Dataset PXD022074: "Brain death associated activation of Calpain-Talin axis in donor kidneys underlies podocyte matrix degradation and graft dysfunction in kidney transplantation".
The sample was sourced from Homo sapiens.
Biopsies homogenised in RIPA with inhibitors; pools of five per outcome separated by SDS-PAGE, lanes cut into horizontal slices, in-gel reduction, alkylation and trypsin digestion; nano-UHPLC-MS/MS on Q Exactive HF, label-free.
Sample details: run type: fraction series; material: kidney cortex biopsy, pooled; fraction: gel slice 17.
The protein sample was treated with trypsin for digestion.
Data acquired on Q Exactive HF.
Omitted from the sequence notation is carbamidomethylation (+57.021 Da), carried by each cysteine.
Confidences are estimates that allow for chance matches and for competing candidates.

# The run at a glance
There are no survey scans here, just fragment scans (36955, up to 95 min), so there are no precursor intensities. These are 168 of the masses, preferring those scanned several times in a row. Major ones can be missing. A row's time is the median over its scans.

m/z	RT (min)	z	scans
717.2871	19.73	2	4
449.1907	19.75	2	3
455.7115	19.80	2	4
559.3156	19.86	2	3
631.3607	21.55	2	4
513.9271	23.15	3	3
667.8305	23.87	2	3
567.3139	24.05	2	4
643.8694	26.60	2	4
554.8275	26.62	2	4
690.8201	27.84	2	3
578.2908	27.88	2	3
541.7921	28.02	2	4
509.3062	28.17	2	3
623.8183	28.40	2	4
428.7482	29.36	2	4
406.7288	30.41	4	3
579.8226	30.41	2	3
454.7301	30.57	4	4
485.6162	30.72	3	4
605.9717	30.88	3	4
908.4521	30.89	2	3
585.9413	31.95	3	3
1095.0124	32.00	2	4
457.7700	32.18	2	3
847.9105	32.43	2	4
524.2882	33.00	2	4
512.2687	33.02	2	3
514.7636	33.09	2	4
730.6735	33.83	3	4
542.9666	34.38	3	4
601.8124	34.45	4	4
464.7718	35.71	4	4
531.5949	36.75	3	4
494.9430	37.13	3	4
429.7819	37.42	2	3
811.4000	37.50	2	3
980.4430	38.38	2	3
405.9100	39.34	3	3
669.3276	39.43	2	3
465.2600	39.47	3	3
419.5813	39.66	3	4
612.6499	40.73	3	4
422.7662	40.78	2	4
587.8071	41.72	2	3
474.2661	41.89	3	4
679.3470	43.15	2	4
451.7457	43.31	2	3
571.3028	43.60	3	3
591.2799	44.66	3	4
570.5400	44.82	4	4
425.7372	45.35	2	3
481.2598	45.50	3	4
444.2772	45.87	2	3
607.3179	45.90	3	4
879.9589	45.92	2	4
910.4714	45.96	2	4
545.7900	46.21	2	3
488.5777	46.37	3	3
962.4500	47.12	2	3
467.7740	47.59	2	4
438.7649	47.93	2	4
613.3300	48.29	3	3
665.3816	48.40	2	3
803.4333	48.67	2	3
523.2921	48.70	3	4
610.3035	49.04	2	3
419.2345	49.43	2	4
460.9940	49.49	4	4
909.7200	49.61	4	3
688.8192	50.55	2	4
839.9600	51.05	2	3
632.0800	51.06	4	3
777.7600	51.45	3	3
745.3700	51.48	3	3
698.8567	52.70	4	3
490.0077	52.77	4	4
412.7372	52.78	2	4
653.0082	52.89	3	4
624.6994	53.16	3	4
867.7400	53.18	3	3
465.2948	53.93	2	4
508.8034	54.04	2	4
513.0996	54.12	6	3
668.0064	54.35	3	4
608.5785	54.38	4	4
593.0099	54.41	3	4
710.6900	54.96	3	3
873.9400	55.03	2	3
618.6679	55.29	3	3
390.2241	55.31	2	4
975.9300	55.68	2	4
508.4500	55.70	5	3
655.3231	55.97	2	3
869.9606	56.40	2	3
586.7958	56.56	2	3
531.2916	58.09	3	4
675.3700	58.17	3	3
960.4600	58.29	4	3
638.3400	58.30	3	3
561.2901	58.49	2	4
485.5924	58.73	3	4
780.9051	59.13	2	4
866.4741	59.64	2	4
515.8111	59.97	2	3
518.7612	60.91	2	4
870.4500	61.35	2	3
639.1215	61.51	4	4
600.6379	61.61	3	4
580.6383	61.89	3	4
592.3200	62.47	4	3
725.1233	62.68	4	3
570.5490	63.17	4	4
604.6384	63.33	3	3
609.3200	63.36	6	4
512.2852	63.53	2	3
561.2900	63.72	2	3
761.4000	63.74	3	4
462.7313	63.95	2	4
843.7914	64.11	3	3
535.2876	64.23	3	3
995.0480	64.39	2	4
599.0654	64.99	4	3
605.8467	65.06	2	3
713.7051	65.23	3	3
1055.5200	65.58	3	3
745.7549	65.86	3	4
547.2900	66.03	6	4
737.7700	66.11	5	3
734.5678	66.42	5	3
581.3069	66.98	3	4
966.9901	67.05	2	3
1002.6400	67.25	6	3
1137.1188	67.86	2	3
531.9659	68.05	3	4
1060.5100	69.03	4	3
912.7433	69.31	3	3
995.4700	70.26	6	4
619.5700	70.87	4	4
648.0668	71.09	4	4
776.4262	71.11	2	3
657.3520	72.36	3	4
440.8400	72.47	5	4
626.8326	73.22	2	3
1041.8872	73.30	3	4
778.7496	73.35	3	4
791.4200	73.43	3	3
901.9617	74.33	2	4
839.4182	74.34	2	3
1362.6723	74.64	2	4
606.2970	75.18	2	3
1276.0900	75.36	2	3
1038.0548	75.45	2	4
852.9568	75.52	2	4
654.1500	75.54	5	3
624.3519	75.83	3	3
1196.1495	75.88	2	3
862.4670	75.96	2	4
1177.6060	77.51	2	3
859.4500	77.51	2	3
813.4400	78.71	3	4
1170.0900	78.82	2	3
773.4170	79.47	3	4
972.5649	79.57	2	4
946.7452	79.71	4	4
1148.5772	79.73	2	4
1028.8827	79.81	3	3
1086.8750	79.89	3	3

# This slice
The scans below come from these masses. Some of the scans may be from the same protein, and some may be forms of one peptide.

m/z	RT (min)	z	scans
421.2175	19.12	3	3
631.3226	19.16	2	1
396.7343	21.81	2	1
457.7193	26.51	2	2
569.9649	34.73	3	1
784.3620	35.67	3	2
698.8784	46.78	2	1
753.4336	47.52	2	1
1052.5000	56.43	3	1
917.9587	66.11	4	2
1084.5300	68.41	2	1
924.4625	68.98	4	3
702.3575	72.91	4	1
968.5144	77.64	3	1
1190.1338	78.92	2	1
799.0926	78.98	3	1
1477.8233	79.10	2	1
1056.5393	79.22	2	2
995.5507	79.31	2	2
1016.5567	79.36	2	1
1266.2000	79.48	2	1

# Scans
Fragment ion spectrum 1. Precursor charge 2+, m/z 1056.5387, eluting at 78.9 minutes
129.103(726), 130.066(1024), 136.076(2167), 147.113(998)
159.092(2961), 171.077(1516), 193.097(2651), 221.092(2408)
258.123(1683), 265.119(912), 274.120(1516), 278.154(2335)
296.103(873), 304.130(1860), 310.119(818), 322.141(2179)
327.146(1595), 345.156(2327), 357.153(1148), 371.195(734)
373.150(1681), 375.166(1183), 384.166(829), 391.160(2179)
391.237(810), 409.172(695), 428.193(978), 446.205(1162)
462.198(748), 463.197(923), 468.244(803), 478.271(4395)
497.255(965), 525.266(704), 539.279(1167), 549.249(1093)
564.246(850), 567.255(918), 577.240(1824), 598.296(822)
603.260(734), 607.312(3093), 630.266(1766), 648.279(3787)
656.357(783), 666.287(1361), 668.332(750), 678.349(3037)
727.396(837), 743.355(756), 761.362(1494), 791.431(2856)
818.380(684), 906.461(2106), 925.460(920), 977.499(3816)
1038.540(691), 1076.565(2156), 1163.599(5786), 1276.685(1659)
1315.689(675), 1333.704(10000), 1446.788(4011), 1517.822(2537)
Fragment assignments: 129.103 -> y1-H2O | 136.076 -> immonium Y | 147.113 -> y1 | 159.092 -> immonium W | 193.097 -> a2 | 221.092 -> b2 | 258.123 -> internal WA | 265.119 -> internal YT | 274.120 -> internal SW | 278.154 -> y2 | 304.130 -> b3-H2O | 322.141 -> b3 | 327.146 -> internal SWA-H2O | 345.156 -> internal SWA | 357.153 -> internal TSW-H2O | 371.195 -> internal ADLA | 375.166 -> internal TSW | 391.160 -> b4-H2O | 391.237 -> y3 | 409.172 -> b4 | 446.205 -> internal TSWA | 478.271 -> y4 | 577.240 -> b5-H2O | 607.312 -> y5 | 648.279 -> b6-H2O | 666.287 -> b6 | 678.349 -> y6 | 761.362 -> b7-H2O | 791.431 -> y7 | 818.380 -> b8-H2O | 906.461 -> y8 | 977.499 -> y9 | 1076.565 -> y10 | 1163.599 -> y11 | 1276.685 -> y12 | 1315.689 -> y13-H2O | 1333.704 -> y13 | 1446.788 -> y14 | 1517.822 -> y15
Match: GYTSWAIGLSVADLAESIMK 99%

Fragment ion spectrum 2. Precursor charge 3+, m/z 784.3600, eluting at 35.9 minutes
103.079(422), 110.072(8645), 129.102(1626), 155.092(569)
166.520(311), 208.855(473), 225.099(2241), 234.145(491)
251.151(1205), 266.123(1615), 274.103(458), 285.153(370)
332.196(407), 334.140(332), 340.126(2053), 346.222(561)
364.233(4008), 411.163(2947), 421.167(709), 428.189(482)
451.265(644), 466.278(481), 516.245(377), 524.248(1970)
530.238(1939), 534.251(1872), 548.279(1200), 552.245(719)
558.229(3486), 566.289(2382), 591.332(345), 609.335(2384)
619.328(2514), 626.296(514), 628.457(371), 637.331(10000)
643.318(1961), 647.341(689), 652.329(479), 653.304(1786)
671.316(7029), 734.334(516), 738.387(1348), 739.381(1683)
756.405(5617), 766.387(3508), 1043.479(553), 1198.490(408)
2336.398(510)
Fragment assignments: 110.072 -> immonium H | 129.102 -> y1-H2O | 225.099 -> b2 | 234.145 -> y2 | 332.196 -> internal ALF | 340.126 -> b3 | 643.318 -> y5 | 766.387 -> b7
Match: HSDLEALFQDFKDCDFFSK at M+2 50%; HQGVMVGMGQKDSYVGDEAQSK 10%
The fragments do not clearly separate these candidates.

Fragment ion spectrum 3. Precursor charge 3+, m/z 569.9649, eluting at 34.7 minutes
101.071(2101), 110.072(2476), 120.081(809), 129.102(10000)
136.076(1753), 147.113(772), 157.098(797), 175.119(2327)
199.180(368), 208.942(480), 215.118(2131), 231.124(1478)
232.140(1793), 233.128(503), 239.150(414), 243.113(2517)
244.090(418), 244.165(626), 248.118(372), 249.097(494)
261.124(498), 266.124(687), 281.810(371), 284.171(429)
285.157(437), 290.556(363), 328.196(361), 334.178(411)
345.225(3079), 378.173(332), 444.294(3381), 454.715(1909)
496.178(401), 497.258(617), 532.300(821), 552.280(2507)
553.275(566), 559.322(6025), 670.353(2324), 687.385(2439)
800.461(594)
Fragment assignments: 101.071 -> immonium Q | 110.072 -> immonium H | 129.102 -> a2 | 157.098 -> b2 | 175.119 -> y1 | 215.118 -> y2-NH3 | 232.140 -> y2 | 266.124 -> internal HQ | 285.157 -> b3 | 328.196 -> y3-NH3 | 345.225 -> y3 | 444.294 -> y4 | 454.715 -> b8++ | 496.178 -> internal HQDD | 532.300 -> b5-H2O | 559.322 -> y5 | 670.353 -> y6-NH3 | 687.385 -> y6 | 800.461 -> y7
Match: GVQKHQDDLQDVIGR 99%

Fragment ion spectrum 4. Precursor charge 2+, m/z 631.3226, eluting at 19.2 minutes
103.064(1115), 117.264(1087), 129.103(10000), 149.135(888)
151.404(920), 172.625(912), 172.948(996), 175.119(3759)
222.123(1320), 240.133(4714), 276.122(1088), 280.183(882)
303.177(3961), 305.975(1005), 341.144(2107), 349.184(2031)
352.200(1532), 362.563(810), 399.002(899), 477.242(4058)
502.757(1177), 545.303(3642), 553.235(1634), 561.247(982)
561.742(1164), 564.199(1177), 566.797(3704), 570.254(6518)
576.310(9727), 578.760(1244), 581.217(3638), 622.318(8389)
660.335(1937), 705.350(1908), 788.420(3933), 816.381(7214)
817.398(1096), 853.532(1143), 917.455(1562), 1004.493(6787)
Fragment assignments: 175.119 -> y1 | 240.133 -> b2-H2O | 303.177 -> y2 | 502.757 -> y8++ | 545.303 -> y4 | 566.797 -> y9++ | 622.318 -> prec-H2O++ | 660.335 -> y5 | 788.420 -> y6 | 917.455 -> y7 | 1004.493 -> y8
Match: EKSEKDLEQR 99%

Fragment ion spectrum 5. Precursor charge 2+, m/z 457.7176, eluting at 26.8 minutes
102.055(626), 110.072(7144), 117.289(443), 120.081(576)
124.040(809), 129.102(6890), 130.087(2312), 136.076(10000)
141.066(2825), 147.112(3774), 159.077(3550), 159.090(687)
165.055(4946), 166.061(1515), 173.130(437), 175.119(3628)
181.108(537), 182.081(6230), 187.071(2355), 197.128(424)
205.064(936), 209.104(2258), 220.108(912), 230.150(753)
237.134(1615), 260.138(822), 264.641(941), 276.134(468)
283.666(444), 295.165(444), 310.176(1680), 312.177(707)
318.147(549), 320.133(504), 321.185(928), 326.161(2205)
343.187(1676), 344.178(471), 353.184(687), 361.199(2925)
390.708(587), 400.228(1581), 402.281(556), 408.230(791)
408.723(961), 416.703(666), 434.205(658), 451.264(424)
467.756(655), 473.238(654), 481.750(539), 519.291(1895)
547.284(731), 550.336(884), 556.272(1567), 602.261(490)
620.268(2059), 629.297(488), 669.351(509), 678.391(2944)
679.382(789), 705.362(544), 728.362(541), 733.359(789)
Fragment assignments: 102.055 -> immonium E | 136.076 -> immonium Y | 159.077 -> a2 | 182.081 -> y1 | 187.071 -> b2 | 295.165 -> y2 | 318.147 -> internal GM(+15.99)I | 434.205 -> internal TKGM(+15.99) | 473.238 -> b5 | 556.272 -> b6-CH4SO | 602.261 -> b6-H2O | 620.268 -> b6 | 705.362 -> a7 | 728.362 -> y6 | 733.359 -> b7
Match: GETKGM(+15.99)IY 95%

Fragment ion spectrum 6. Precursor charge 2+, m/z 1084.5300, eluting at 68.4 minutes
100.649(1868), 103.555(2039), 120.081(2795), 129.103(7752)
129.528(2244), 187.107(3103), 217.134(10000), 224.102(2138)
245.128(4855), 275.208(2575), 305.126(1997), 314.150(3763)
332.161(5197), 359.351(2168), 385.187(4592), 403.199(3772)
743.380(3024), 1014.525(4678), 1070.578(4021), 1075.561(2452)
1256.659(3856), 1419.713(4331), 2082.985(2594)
Fragment assignments: 120.081 -> immonium F | 129.103 -> y1-H2O | 187.107 -> a2 | 275.208 -> y2 | 314.150 -> internal PFS-H2O | 332.161 -> internal PFS | 403.199 -> internal PFSA | 1070.578 -> y8 | 1256.659 -> y9 | 1419.713 -> y10
Match: DVPFSAMYWYNYEILKK at M+1 90%

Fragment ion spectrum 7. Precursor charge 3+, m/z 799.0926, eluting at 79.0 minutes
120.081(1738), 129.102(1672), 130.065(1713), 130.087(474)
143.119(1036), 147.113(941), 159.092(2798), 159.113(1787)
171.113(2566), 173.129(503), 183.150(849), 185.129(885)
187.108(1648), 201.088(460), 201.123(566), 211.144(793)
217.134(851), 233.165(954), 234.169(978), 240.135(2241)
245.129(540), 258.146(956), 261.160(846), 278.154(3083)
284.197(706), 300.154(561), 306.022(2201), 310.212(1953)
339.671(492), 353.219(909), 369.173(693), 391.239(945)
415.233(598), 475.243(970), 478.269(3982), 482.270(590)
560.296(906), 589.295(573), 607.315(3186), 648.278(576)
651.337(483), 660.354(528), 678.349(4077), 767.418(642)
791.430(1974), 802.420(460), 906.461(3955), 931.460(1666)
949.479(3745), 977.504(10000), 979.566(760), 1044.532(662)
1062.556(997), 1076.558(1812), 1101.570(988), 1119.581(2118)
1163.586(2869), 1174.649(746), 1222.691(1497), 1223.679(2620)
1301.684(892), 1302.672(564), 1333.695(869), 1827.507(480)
Relative to scan 1, the neutral mass is about 283.19 Da heavier. Shared peaks include scan 1's y5, y6, y7, y8, y9, y10, y11 and y13. Shifted by that mass: that scan's b6 to 949.479 (b8 here).
Fragment assignments: 129.102 -> y1-H2O | 130.087 -> y1-NH3 | 147.113 -> y1 | 159.092 -> immonium W | 159.113 -> internal SV-CO | 171.113 -> b3++ | 173.129 -> internal LS-CO | 185.129 -> internal AI | 187.108 -> internal SV | 201.088 -> internal AE | 201.123 -> internal LS | 240.135 -> internal GLS-H2O | 258.146 -> internal GLS | 278.154 -> y2 | 284.197 -> b2 | 300.154 -> internal ADL | 391.239 -> y3 | 475.243 -> b8++ | 478.269 -> y4 | 560.296 -> b10++ | 589.295 -> y5-H2O | 607.315 -> y5 | 660.354 -> b12++ | 678.349 -> y6 | 791.430 -> y7 | 906.461 -> y8 | 931.460 -> b8-H2O | 949.479 -> b8 | 977.504 -> y9 | 1062.556 -> b9 | 1076.558 -> y10 | 1101.570 -> b10-H2O | 1119.581 -> b10 | 1163.586 -> y11 | 1301.684 -> b12-H2O | 1302.672 -> b12-NH3 | 1333.695 -> y13
Match: (+42.01)-LKGYTSWAIGLSVADLAESIMK 75%

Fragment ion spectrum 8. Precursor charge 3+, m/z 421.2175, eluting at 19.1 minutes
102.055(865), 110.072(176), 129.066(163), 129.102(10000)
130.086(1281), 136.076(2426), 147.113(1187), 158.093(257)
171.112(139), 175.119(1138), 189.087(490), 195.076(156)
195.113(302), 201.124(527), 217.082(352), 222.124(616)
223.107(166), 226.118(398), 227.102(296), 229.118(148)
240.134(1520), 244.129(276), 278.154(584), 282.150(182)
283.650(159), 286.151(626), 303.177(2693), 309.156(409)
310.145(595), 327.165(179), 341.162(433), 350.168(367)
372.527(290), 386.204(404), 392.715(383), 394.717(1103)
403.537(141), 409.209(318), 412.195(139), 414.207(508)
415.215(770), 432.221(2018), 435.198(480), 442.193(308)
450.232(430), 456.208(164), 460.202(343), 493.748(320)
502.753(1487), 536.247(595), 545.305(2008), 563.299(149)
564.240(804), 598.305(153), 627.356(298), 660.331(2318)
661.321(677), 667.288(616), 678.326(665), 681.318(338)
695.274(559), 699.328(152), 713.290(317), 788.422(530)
The same neutral mass as scan 4, at another charge and at about the same time. The peaks in common include scan 4's y1, y2, y4, y5, y6 and y8++.
Fragment assignments: 102.055 -> a1 | 158.093 -> y1-NH3 | 175.119 -> y1 | 189.087 -> internal SE-CO | 201.124 -> internal DL-CO | 217.082 -> internal SE | 229.118 -> internal DL | 240.134 -> b2-H2O | 244.129 -> internal KD | 286.151 -> y2-NH3 | 303.177 -> y2 | 327.165 -> b3-H2O | 350.168 -> b6-H2O++ | 386.204 -> y6-NH3++ | 394.717 -> y6++ | 414.207 -> y3-H2O | 415.215 -> prec-H2O+++ | 432.221 -> y3 | 450.232 -> y7-H2O++ | 456.208 -> b4-H2O | 460.202 -> internal SEKD | 493.748 -> y8-H2O++ | 502.753 -> y8++ | 545.305 -> y4 | 660.331 -> y5 | 699.328 -> b6-H2O | 788.422 -> y6
Match: EKSEKDLEQR 99%

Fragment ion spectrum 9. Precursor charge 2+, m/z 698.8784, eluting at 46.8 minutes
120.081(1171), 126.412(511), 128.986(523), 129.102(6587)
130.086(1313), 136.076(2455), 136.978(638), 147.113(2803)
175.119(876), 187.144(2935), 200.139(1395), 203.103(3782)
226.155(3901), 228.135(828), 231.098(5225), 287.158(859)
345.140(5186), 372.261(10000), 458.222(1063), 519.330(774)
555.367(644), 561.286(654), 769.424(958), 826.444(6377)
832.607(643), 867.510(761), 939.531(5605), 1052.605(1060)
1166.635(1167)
Fragment assignments: 120.081 -> immonium F | 129.102 -> y1-H2O | 130.086 -> y1-NH3 | 136.076 -> immonium Y | 147.113 -> y1 | 200.139 -> internal NL-CO | 203.103 -> a2 | 226.155 -> internal PK | 228.135 -> internal NL | 231.098 -> b2 | 345.140 -> b3 | 372.261 -> y3 | 458.222 -> b4 | 519.330 -> y4 | 769.424 -> y6 | 826.444 -> y7 | 939.531 -> y8 | 1052.605 -> y9
Match: TENLLGSYFPKK 99%

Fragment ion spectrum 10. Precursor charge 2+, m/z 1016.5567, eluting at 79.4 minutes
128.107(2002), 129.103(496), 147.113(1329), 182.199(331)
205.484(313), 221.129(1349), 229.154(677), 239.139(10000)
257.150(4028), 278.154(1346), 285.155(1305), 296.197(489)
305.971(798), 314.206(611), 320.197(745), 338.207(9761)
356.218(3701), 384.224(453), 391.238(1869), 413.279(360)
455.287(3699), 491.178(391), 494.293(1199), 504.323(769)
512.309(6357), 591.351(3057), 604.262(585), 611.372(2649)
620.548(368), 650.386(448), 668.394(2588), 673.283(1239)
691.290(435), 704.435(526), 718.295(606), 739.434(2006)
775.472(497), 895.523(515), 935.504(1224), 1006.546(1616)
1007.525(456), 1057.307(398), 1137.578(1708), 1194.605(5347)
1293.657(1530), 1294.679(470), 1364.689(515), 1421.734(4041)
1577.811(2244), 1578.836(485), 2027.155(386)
Fragment assignments: 128.107 -> a1 | 129.103 -> y1-H2O | 147.113 -> y1 | 229.154 -> a2 | 239.139 -> b2-H2O | 257.150 -> b2 | 278.154 -> y2 | 285.155 -> internal GVGA | 296.197 -> internal ISI-H2O | 314.206 -> internal ISI | 338.207 -> b3-H2O | 356.218 -> b3 | 391.238 -> y3 | 455.287 -> b4 | 494.293 -> b5-H2O | 504.323 -> y4 | 512.309 -> b5 | 591.351 -> y5 | 611.372 -> b6 | 650.386 -> b7-H2O | 668.394 -> b7 | 704.435 -> y6 | 739.434 -> b8 | 775.472 -> y7 | 895.523 -> b10 | 935.504 -> y8 | 1006.546 -> y9 | 1137.578 -> y10 | 1194.605 -> y11 | 1293.657 -> y12 | 1364.689 -> y13 | 1421.734 -> y14 | 1577.811 -> y16
Match: (+42.01)-ITVVGVGAVGMACAISILMK 90%

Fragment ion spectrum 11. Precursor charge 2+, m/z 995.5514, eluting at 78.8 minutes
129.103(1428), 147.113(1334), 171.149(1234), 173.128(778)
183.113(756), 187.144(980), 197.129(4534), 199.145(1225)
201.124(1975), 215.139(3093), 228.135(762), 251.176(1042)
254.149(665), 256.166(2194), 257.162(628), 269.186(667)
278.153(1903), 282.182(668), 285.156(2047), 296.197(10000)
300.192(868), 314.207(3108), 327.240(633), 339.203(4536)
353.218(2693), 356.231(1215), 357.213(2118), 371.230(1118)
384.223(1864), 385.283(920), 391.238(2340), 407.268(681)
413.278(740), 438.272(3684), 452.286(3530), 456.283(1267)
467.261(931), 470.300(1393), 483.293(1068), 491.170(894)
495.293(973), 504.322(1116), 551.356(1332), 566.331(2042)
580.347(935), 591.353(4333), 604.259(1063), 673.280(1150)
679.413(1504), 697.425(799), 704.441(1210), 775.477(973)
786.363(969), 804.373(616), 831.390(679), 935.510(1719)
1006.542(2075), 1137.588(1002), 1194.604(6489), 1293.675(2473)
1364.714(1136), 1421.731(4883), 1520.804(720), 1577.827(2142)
Against scan 10, the neutral mass is about 42.01 Da lighter. Shared peaks include that scan's y8, y9, y10, y11, y12, y13, y14 and y16. Moved by the same mass: scan 10's b2 to 215.139, b3 to 314.207, b4 to 413.278, b5 to 470.300, b8 to 697.425.
Fragment assignments: 129.103 -> y1-H2O | 147.113 -> y1 | 171.149 -> internal VV-CO | 173.128 -> internal TV-CO | 183.113 -> internal TV-H2O | 187.144 -> a2 | 197.129 -> b2-H2O | 199.145 -> internal VV | 201.124 -> internal TV | 215.139 -> b2 | 228.135 -> internal VGA | 256.166 -> internal VVG | 278.153 -> y2 | 282.182 -> internal TVV-H2O | 285.156 -> internal GVGA | 296.197 -> b3-H2O | 300.192 -> internal TVV | 314.207 -> b3 | 357.213 -> internal TVVG | 385.283 -> a4 | 391.238 -> y3 | 413.278 -> b4 | 452.286 -> b5-H2O | 470.300 -> b5 | 504.322 -> y4 | 551.356 -> b6-H2O | 591.353 -> y5 | 679.413 -> b8-H2O | 697.425 -> b8 | 704.441 -> y6 | 775.477 -> y7 | 935.510 -> y8 | 1006.542 -> y9 | 1137.588 -> y10 | 1194.604 -> y11 | 1293.675 -> y12 | 1364.714 -> y13 | 1421.731 -> y14 | 1520.804 -> y15 | 1577.827 -> y16
Match: ITVVGVGAVGMACAISILMK 99%

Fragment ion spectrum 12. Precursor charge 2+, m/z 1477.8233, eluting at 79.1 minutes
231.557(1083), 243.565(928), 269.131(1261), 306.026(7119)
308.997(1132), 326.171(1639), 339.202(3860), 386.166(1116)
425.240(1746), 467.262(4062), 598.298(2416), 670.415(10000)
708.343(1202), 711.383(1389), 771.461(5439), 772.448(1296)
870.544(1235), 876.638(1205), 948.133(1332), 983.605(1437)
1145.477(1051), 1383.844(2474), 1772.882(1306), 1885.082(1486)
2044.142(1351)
Fragment assignments: 326.171 -> internal PLD | 339.202 -> internal PLQ | 425.240 -> internal PLDV | 467.262 -> internal PLQQ | 598.298 -> internal PLQQM | 670.415 -> y6 | 711.383 -> internal PLQQML | 771.461 -> y7 | 983.605 -> y9 | 1383.844 -> y13 | 2044.142 -> y20
Match: VTPLQQMLASCTGAILTSVIVTPLDVVK 60%

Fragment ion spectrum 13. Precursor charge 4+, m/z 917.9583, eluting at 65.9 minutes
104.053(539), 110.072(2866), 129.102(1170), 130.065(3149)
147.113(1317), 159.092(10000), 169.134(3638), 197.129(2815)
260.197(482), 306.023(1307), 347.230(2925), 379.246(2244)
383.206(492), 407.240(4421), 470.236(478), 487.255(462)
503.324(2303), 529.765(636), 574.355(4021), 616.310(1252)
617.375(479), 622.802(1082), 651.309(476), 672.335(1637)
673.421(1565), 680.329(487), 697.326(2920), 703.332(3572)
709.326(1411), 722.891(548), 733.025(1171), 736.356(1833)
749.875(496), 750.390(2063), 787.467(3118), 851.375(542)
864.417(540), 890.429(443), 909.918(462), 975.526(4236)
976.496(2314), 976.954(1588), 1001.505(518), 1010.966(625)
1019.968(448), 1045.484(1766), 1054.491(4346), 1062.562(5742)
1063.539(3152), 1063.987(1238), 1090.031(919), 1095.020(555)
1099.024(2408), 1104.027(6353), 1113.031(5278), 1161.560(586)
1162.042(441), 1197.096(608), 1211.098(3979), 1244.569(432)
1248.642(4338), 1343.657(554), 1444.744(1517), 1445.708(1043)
Fragment assignments: 104.053 -> immonium M | 110.072 -> immonium H | 129.102 -> y1-H2O | 147.113 -> y1 | 159.092 -> immonium W | 169.134 -> internal VP-CO | 197.129 -> internal VP | 260.197 -> y2 | 347.230 -> y3 | 379.246 -> a4 | 383.206 -> internal PVW | 407.240 -> b4 | 503.324 -> y5 | 529.765 -> b10++ | 574.355 -> y6 | 616.310 -> y12-NH3++ | 617.375 -> b6 | 622.802 -> b11++ | 651.309 -> b18+++ | 672.335 -> b12++ | 673.421 -> y7 | 680.329 -> b19+++ | 709.326 -> b20+++ | 722.891 -> y14++ | 787.467 -> y8 | 890.429 -> b16++ | 975.526 -> y10 | 1001.505 -> b9 | 1010.966 -> b19-H2O++ | 1019.968 -> b19++ | 1054.491 -> b20-H2O++ | 1062.562 -> y11 | 1104.027 -> b21-H2O++ | 1113.031 -> b21++ | 1161.560 -> b22++ | 1211.098 -> b23++ | 1248.642 -> y12 | 1343.657 -> b12 | 1444.744 -> y14
Match: LGVHPLSCHGWVLGEHGDSSVPVWSGMNVAGVSLK 99%

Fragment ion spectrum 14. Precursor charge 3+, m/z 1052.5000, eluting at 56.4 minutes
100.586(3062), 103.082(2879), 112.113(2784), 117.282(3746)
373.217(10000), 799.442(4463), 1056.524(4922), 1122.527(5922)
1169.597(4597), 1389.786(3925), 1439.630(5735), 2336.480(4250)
Fragment assignments: 373.217 -> y3 | 799.442 -> y7 | 1056.524 -> b10 | 1122.527 -> y9 | 1169.597 -> b11 | 1439.630 -> y12
Match: VAIDRGTEVDIASGM(+15.99)AIEGMCYAQNIPTR at M+1 55%

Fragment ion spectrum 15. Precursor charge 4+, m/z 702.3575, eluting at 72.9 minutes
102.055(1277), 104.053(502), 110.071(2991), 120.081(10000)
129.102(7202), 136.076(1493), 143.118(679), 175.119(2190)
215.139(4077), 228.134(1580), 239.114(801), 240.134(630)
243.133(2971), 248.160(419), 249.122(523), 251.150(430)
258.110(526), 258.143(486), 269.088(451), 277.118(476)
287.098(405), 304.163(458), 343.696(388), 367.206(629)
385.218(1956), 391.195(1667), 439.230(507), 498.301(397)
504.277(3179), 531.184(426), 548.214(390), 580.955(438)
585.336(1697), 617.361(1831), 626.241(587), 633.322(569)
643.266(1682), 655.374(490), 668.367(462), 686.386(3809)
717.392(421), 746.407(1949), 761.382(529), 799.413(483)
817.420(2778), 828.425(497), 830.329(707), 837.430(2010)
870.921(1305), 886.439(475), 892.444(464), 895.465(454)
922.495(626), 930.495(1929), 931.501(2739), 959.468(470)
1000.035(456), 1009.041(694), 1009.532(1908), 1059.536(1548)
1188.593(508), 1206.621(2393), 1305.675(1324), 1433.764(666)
Fragment assignments: 102.055 -> immonium E | 104.053 -> immonium M | 110.071 -> immonium H | 120.081 -> immonium F | 129.102 -> y1-H2O | 215.139 -> a2 | 228.134 -> internal VQ | 239.114 -> internal HT | 240.134 -> internal EK-H2O | 243.133 -> b2 | 248.160 -> y2 | 249.122 -> internal FE-CO | 251.150 -> internal LH | 258.110 -> internal QE | 258.143 -> internal EK | 277.118 -> internal FE | 287.098 -> internal DGN | 304.163 -> internal FGV | 343.696 -> y6++ | 367.206 -> y3-H2O | 385.218 -> y3 | 439.230 -> internal TSLH | 498.301 -> y4 | 504.277 -> internal EKVF | 585.336 -> y5 | 626.241 -> b6-NH3 | 643.266 -> b6 | 668.367 -> y6-H2O | 686.386 -> y6 | 717.392 -> y12++ | 799.413 -> y7-H2O | 817.420 -> y7 | 830.329 -> b8-NH3 | 837.430 -> y14-NH3++ | 895.465 -> y15++ | 922.495 -> y16-NH3++ | 930.495 -> y8 | 1000.035 -> y18-H2O++ | 1009.041 -> y18++ | 1059.536 -> y9 | 1188.593 -> y10-H2O | 1206.621 -> y10 | 1305.675 -> y11 | 1433.764 -> y12
Match: IEDGNNFGVAVQEKVFELMTSLHTK 99%

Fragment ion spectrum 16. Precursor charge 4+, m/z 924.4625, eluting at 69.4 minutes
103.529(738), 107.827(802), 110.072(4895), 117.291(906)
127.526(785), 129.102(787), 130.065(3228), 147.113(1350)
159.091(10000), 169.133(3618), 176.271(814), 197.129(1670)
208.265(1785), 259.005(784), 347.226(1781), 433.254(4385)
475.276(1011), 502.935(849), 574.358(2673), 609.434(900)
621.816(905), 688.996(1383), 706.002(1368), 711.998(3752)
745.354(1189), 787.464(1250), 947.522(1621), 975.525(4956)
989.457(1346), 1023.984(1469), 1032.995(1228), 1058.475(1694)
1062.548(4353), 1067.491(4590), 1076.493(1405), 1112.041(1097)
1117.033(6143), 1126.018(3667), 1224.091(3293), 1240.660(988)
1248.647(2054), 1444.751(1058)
Fragment assignments: 110.072 -> immonium H | 129.102 -> y1-H2O | 147.113 -> y1 | 159.091 -> immonium W | 169.133 -> a2 | 197.129 -> b2 | 347.226 -> y3 | 433.254 -> b4 | 574.358 -> y6 | 688.996 -> b19+++ | 787.464 -> y8 | 975.525 -> y10 | 989.457 -> b18++ | 1023.984 -> b19-H2O++ | 1032.995 -> b19++ | 1062.548 -> y11 | 1067.491 -> b20-H2O++ | 1076.493 -> b20++ | 1117.033 -> b21-H2O++ | 1126.018 -> b21++ | 1224.091 -> b23++ | 1248.647 -> y12 | 1444.751 -> y14
Match: (+26.02)-LGVHPLSCHGWVLGEHGDSSVPVWSGMNVAGVSLK 35%

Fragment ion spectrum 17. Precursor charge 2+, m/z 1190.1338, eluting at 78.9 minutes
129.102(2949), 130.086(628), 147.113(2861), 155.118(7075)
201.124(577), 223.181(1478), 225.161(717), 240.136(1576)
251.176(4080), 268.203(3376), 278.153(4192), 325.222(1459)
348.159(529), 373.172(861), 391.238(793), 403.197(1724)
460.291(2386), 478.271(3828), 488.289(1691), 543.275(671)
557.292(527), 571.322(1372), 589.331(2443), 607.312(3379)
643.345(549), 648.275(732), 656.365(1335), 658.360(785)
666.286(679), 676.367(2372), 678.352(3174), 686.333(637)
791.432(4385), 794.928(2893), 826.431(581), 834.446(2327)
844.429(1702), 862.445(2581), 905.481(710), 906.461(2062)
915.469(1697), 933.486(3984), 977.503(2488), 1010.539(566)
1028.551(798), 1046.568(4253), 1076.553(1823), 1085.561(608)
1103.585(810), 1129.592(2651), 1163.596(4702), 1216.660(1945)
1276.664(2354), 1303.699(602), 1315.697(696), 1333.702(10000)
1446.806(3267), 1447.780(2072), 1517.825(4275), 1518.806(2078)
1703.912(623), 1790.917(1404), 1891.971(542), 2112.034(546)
Against scan 1, the neutral mass is about 267.19 Da heavier. The peaks in common include scan 1's y8, y9, y10, y11, y12, y13, y14 and y15. Moved by the same mass: scan 1's b2 to 488.289 (b4 here), b3 to 589.331 (b5 here), b4 to 676.367 (b6 here), b6 to 933.486 (b8 here).
Fragment assignments: 129.102 -> y1-H2O | 130.086 -> y1-NH3 | 147.113 -> y1 | 201.124 -> internal LS | 251.176 -> b2-NH3 | 268.203 -> b2 | 278.153 -> y2 | 325.222 -> b3 | 373.172 -> internal SVAD | 391.238 -> y3 | 460.291 -> a4 | 478.271 -> y4 | 488.289 -> b4 | 571.322 -> b5-H2O | 589.331 -> b5 | 607.312 -> y5 | 643.345 -> b12-H2O++ | 658.360 -> b6-H2O | 676.367 -> b6 | 678.352 -> y6 | 791.432 -> y7 | 794.928 -> b15++ | 834.446 -> a7 | 844.429 -> b7-H2O | 862.445 -> b7 | 905.481 -> a8 | 906.461 -> y8 | 915.469 -> b8-H2O | 933.486 -> b8 | 977.503 -> y9 | 1028.551 -> b9-H2O | 1046.568 -> b9 | 1076.553 -> y10 | 1085.561 -> b10-H2O | 1103.585 -> b10 | 1163.596 -> y11 | 1216.660 -> b11 | 1276.664 -> y12 | 1303.699 -> b12 | 1315.697 -> y13-H2O | 1333.702 -> y13 | 1446.806 -> y14 | 1517.825 -> y15 | 1703.912 -> y16 | 1790.917 -> y17 | 1891.971 -> y18 | 2112.034 -> y20
Match: (+26.02)-LKGYTSWAIGLSVADLAESIMK 90%

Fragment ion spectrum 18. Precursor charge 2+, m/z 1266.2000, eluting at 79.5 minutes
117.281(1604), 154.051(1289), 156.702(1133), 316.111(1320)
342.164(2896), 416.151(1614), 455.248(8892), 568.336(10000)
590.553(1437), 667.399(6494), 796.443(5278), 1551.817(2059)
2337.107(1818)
Fragment assignments: 316.111 -> internal DEA | 342.164 -> b3 | 455.248 -> b4 | 568.336 -> b5 | 667.399 -> b6 | 796.443 -> b7 | 1551.817 -> y14
Match: (+42.01)-AVELLVELASLQTSFVTLDEAIK 40%

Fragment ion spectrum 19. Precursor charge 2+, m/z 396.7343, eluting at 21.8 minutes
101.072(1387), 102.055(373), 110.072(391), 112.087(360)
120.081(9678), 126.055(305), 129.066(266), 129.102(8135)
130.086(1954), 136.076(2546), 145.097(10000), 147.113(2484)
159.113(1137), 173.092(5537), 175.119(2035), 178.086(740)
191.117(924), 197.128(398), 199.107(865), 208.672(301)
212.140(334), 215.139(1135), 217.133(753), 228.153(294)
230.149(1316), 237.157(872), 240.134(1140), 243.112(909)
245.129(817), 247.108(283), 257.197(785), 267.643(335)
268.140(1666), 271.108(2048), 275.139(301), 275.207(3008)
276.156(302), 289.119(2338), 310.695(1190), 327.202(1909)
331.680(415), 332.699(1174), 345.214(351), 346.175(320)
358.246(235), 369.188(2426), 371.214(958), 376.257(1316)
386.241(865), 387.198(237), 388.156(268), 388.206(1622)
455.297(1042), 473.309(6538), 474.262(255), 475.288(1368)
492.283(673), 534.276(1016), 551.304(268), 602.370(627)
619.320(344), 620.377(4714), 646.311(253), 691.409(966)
Fragment assignments: 120.081 -> immonium F | 129.102 -> y1-H2O | 130.086 -> y1-NH3 | 145.097 -> a2 | 147.113 -> y1 | 173.092 -> b2 | 199.107 -> internal PT | 212.140 -> internal TK-H2O | 217.133 -> internal FP-CO | 228.153 -> y4-H2O++ | 230.149 -> internal TK | 237.157 -> y4++ | 245.129 -> internal FP | 257.197 -> y2-H2O | 275.207 -> y2 | 310.695 -> y5++ | 327.202 -> internal PTK | 346.175 -> internal FPT | 358.246 -> y3-H2O | 376.257 -> y3 | 455.297 -> y4-H2O | 473.309 -> y4 | 602.370 -> y5-H2O | 620.377 -> y5 | 691.409 -> y6
Match: TAFPTKK 99%

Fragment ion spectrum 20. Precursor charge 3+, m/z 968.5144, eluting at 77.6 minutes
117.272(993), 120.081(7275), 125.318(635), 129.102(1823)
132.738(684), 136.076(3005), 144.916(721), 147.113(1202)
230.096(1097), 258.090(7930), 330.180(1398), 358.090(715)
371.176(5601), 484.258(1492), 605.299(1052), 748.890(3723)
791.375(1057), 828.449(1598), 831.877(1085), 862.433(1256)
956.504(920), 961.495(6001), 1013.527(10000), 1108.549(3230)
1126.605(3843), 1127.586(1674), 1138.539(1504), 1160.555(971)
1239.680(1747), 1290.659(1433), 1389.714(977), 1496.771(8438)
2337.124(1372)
Fragment assignments: 120.081 -> immonium F | 129.102 -> y1-H2O | 136.076 -> immonium Y | 147.113 -> y1 | 230.096 -> internal PC-CO | 258.090 -> internal PC | 371.176 -> internal PCI | 484.258 -> internal PCIL | 748.890 -> y14++ | 828.449 -> y8 | 862.433 -> b8 | 956.504 -> y9 | 961.495 -> b9 | 1013.527 -> y10 | 1108.549 -> b10 | 1126.605 -> y11 | 1127.586 -> y21-H2O++ | 1239.680 -> y12 | 1290.659 -> b12-H2O | 1389.714 -> b13-H2O | 1496.771 -> y14
Match: GLYGIKDDVFLSVPCILGQN(-17.03)GISDLVK 30%

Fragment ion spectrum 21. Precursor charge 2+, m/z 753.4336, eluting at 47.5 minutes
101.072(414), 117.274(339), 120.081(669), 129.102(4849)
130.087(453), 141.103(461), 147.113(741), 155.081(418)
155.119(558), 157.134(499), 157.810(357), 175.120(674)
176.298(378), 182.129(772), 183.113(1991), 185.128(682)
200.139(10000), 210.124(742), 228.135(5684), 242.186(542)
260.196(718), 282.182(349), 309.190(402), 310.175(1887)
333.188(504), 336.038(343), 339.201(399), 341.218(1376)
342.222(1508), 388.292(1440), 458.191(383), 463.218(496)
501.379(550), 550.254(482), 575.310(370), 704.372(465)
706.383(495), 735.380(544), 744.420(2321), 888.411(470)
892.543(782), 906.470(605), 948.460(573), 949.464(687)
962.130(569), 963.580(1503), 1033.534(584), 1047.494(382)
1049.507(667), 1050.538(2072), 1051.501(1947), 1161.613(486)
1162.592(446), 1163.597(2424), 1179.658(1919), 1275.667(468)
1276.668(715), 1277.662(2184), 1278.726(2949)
Fragment assignments: 101.072 -> a1 | 129.102 -> y1-H2O | 130.087 -> y1-NH3 | 147.113 -> y1 | 200.139 -> a2 | 210.124 -> b2-H2O | 228.135 -> b2 | 242.186 -> y2-H2O | 260.196 -> y2 | 309.190 -> b3-H2O | 310.175 -> b3-NH3 | 388.292 -> y3 | 463.218 -> internal AYEV | 501.379 -> y4 | 744.420 -> prec-H2O++ | 888.411 -> b8-H2O | 892.543 -> y7 | 963.580 -> y8 | 1179.658 -> y10 | 1278.726 -> y11
Match: QVVESAYEVIKLK 99%

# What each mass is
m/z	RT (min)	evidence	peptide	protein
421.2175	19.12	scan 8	EKSEKDLEQR	ATP6V1D
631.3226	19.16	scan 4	EKSEKDLEQR	ATP6V1D
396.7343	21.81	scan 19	TAFPTKK	TATDN1
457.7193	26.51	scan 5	GETKGM(+15.99)IY	PSME1
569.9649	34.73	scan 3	GVQKHQDDLQDVIGR	TATDN1
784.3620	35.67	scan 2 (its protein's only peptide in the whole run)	HSDLEALFQDFKDCDFFSK at M+2 (uncertain)	BLTP3B, if the peptide is right (rests on one peptide)
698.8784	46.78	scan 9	TENLLGSYFPKK	PSME1
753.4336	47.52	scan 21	QVVESAYEVIKLK	LDHA
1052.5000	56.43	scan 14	VAIDRGTEVDIASGM(+15.99)AIEGMCYAQNIPTR at M+1 (uncertain)	ECHDC2, if the peptide is right
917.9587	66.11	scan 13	LGVHPLSCHGWVLGEHGDSSVPVWSGMNVAGVSLK	LDHA
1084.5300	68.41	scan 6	DVPFSAMYWYNYEILKK at M+1	SLC25A40
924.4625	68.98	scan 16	(+26.02)-LGVHPLSCHGWVLGEHGDSSVPVWSGMNVAGVSLK (only a guess)	LDHA, if the peptide is right
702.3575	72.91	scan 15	IEDGNNFGVAVQEKVFELMTSLHTK	PSME1
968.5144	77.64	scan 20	GLYGIKDDVFLSVPCILGQN(-17.03)GISDLVK (only a guess)	LDHA, if the peptide is right
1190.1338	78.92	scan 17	(+26.02)-LKGYTSWAIGLSVADLAESIMK	LDHA
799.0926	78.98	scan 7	(+42.01)-LKGYTSWAIGLSVADLAESIMK (uncertain)	LDHA, if the peptide is right
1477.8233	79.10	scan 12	VTPLQQMLASCTGAILTSVIVTPLDVVK (uncertain)	SLC25A40, if the peptide is right
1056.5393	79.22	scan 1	GYTSWAIGLSVADLAESIMK	LDHA
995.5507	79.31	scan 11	ITVVGVGAVGMACAISILMK	LDHA
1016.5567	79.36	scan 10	(+42.01)-ITVVGVGAVGMACAISILMK	LDHA
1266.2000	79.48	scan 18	(+42.01)-AVELLVELASLQTSFVTLDEAIK (only a guess)	ATP6V1D, if the peptide is right

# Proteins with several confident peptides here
- Scans 1, 10, 11, 13, 17 and 21: 5 peptides of L-lactate dehydrogenase A chain (LDHA, P00338). These scans cover residues 23-42, 178-212 and 233-265 of its 332 residues. Scans 7, 16 and 20 may belong here too.
- Scans 3 and 19: 2 peptides of Deoxyribonuclease TATDN1 (TATDN1, Q6P1N9). These scans cover residues 24-38 and 240-246 of its 297 residues.
- Scans 5, 9 and 15: 3 peptides of Proteasome activator complex subunit 1 (PSME1, Q06323). These scans cover residues 25-36, 142-166 and 242-249 of its 249 residues.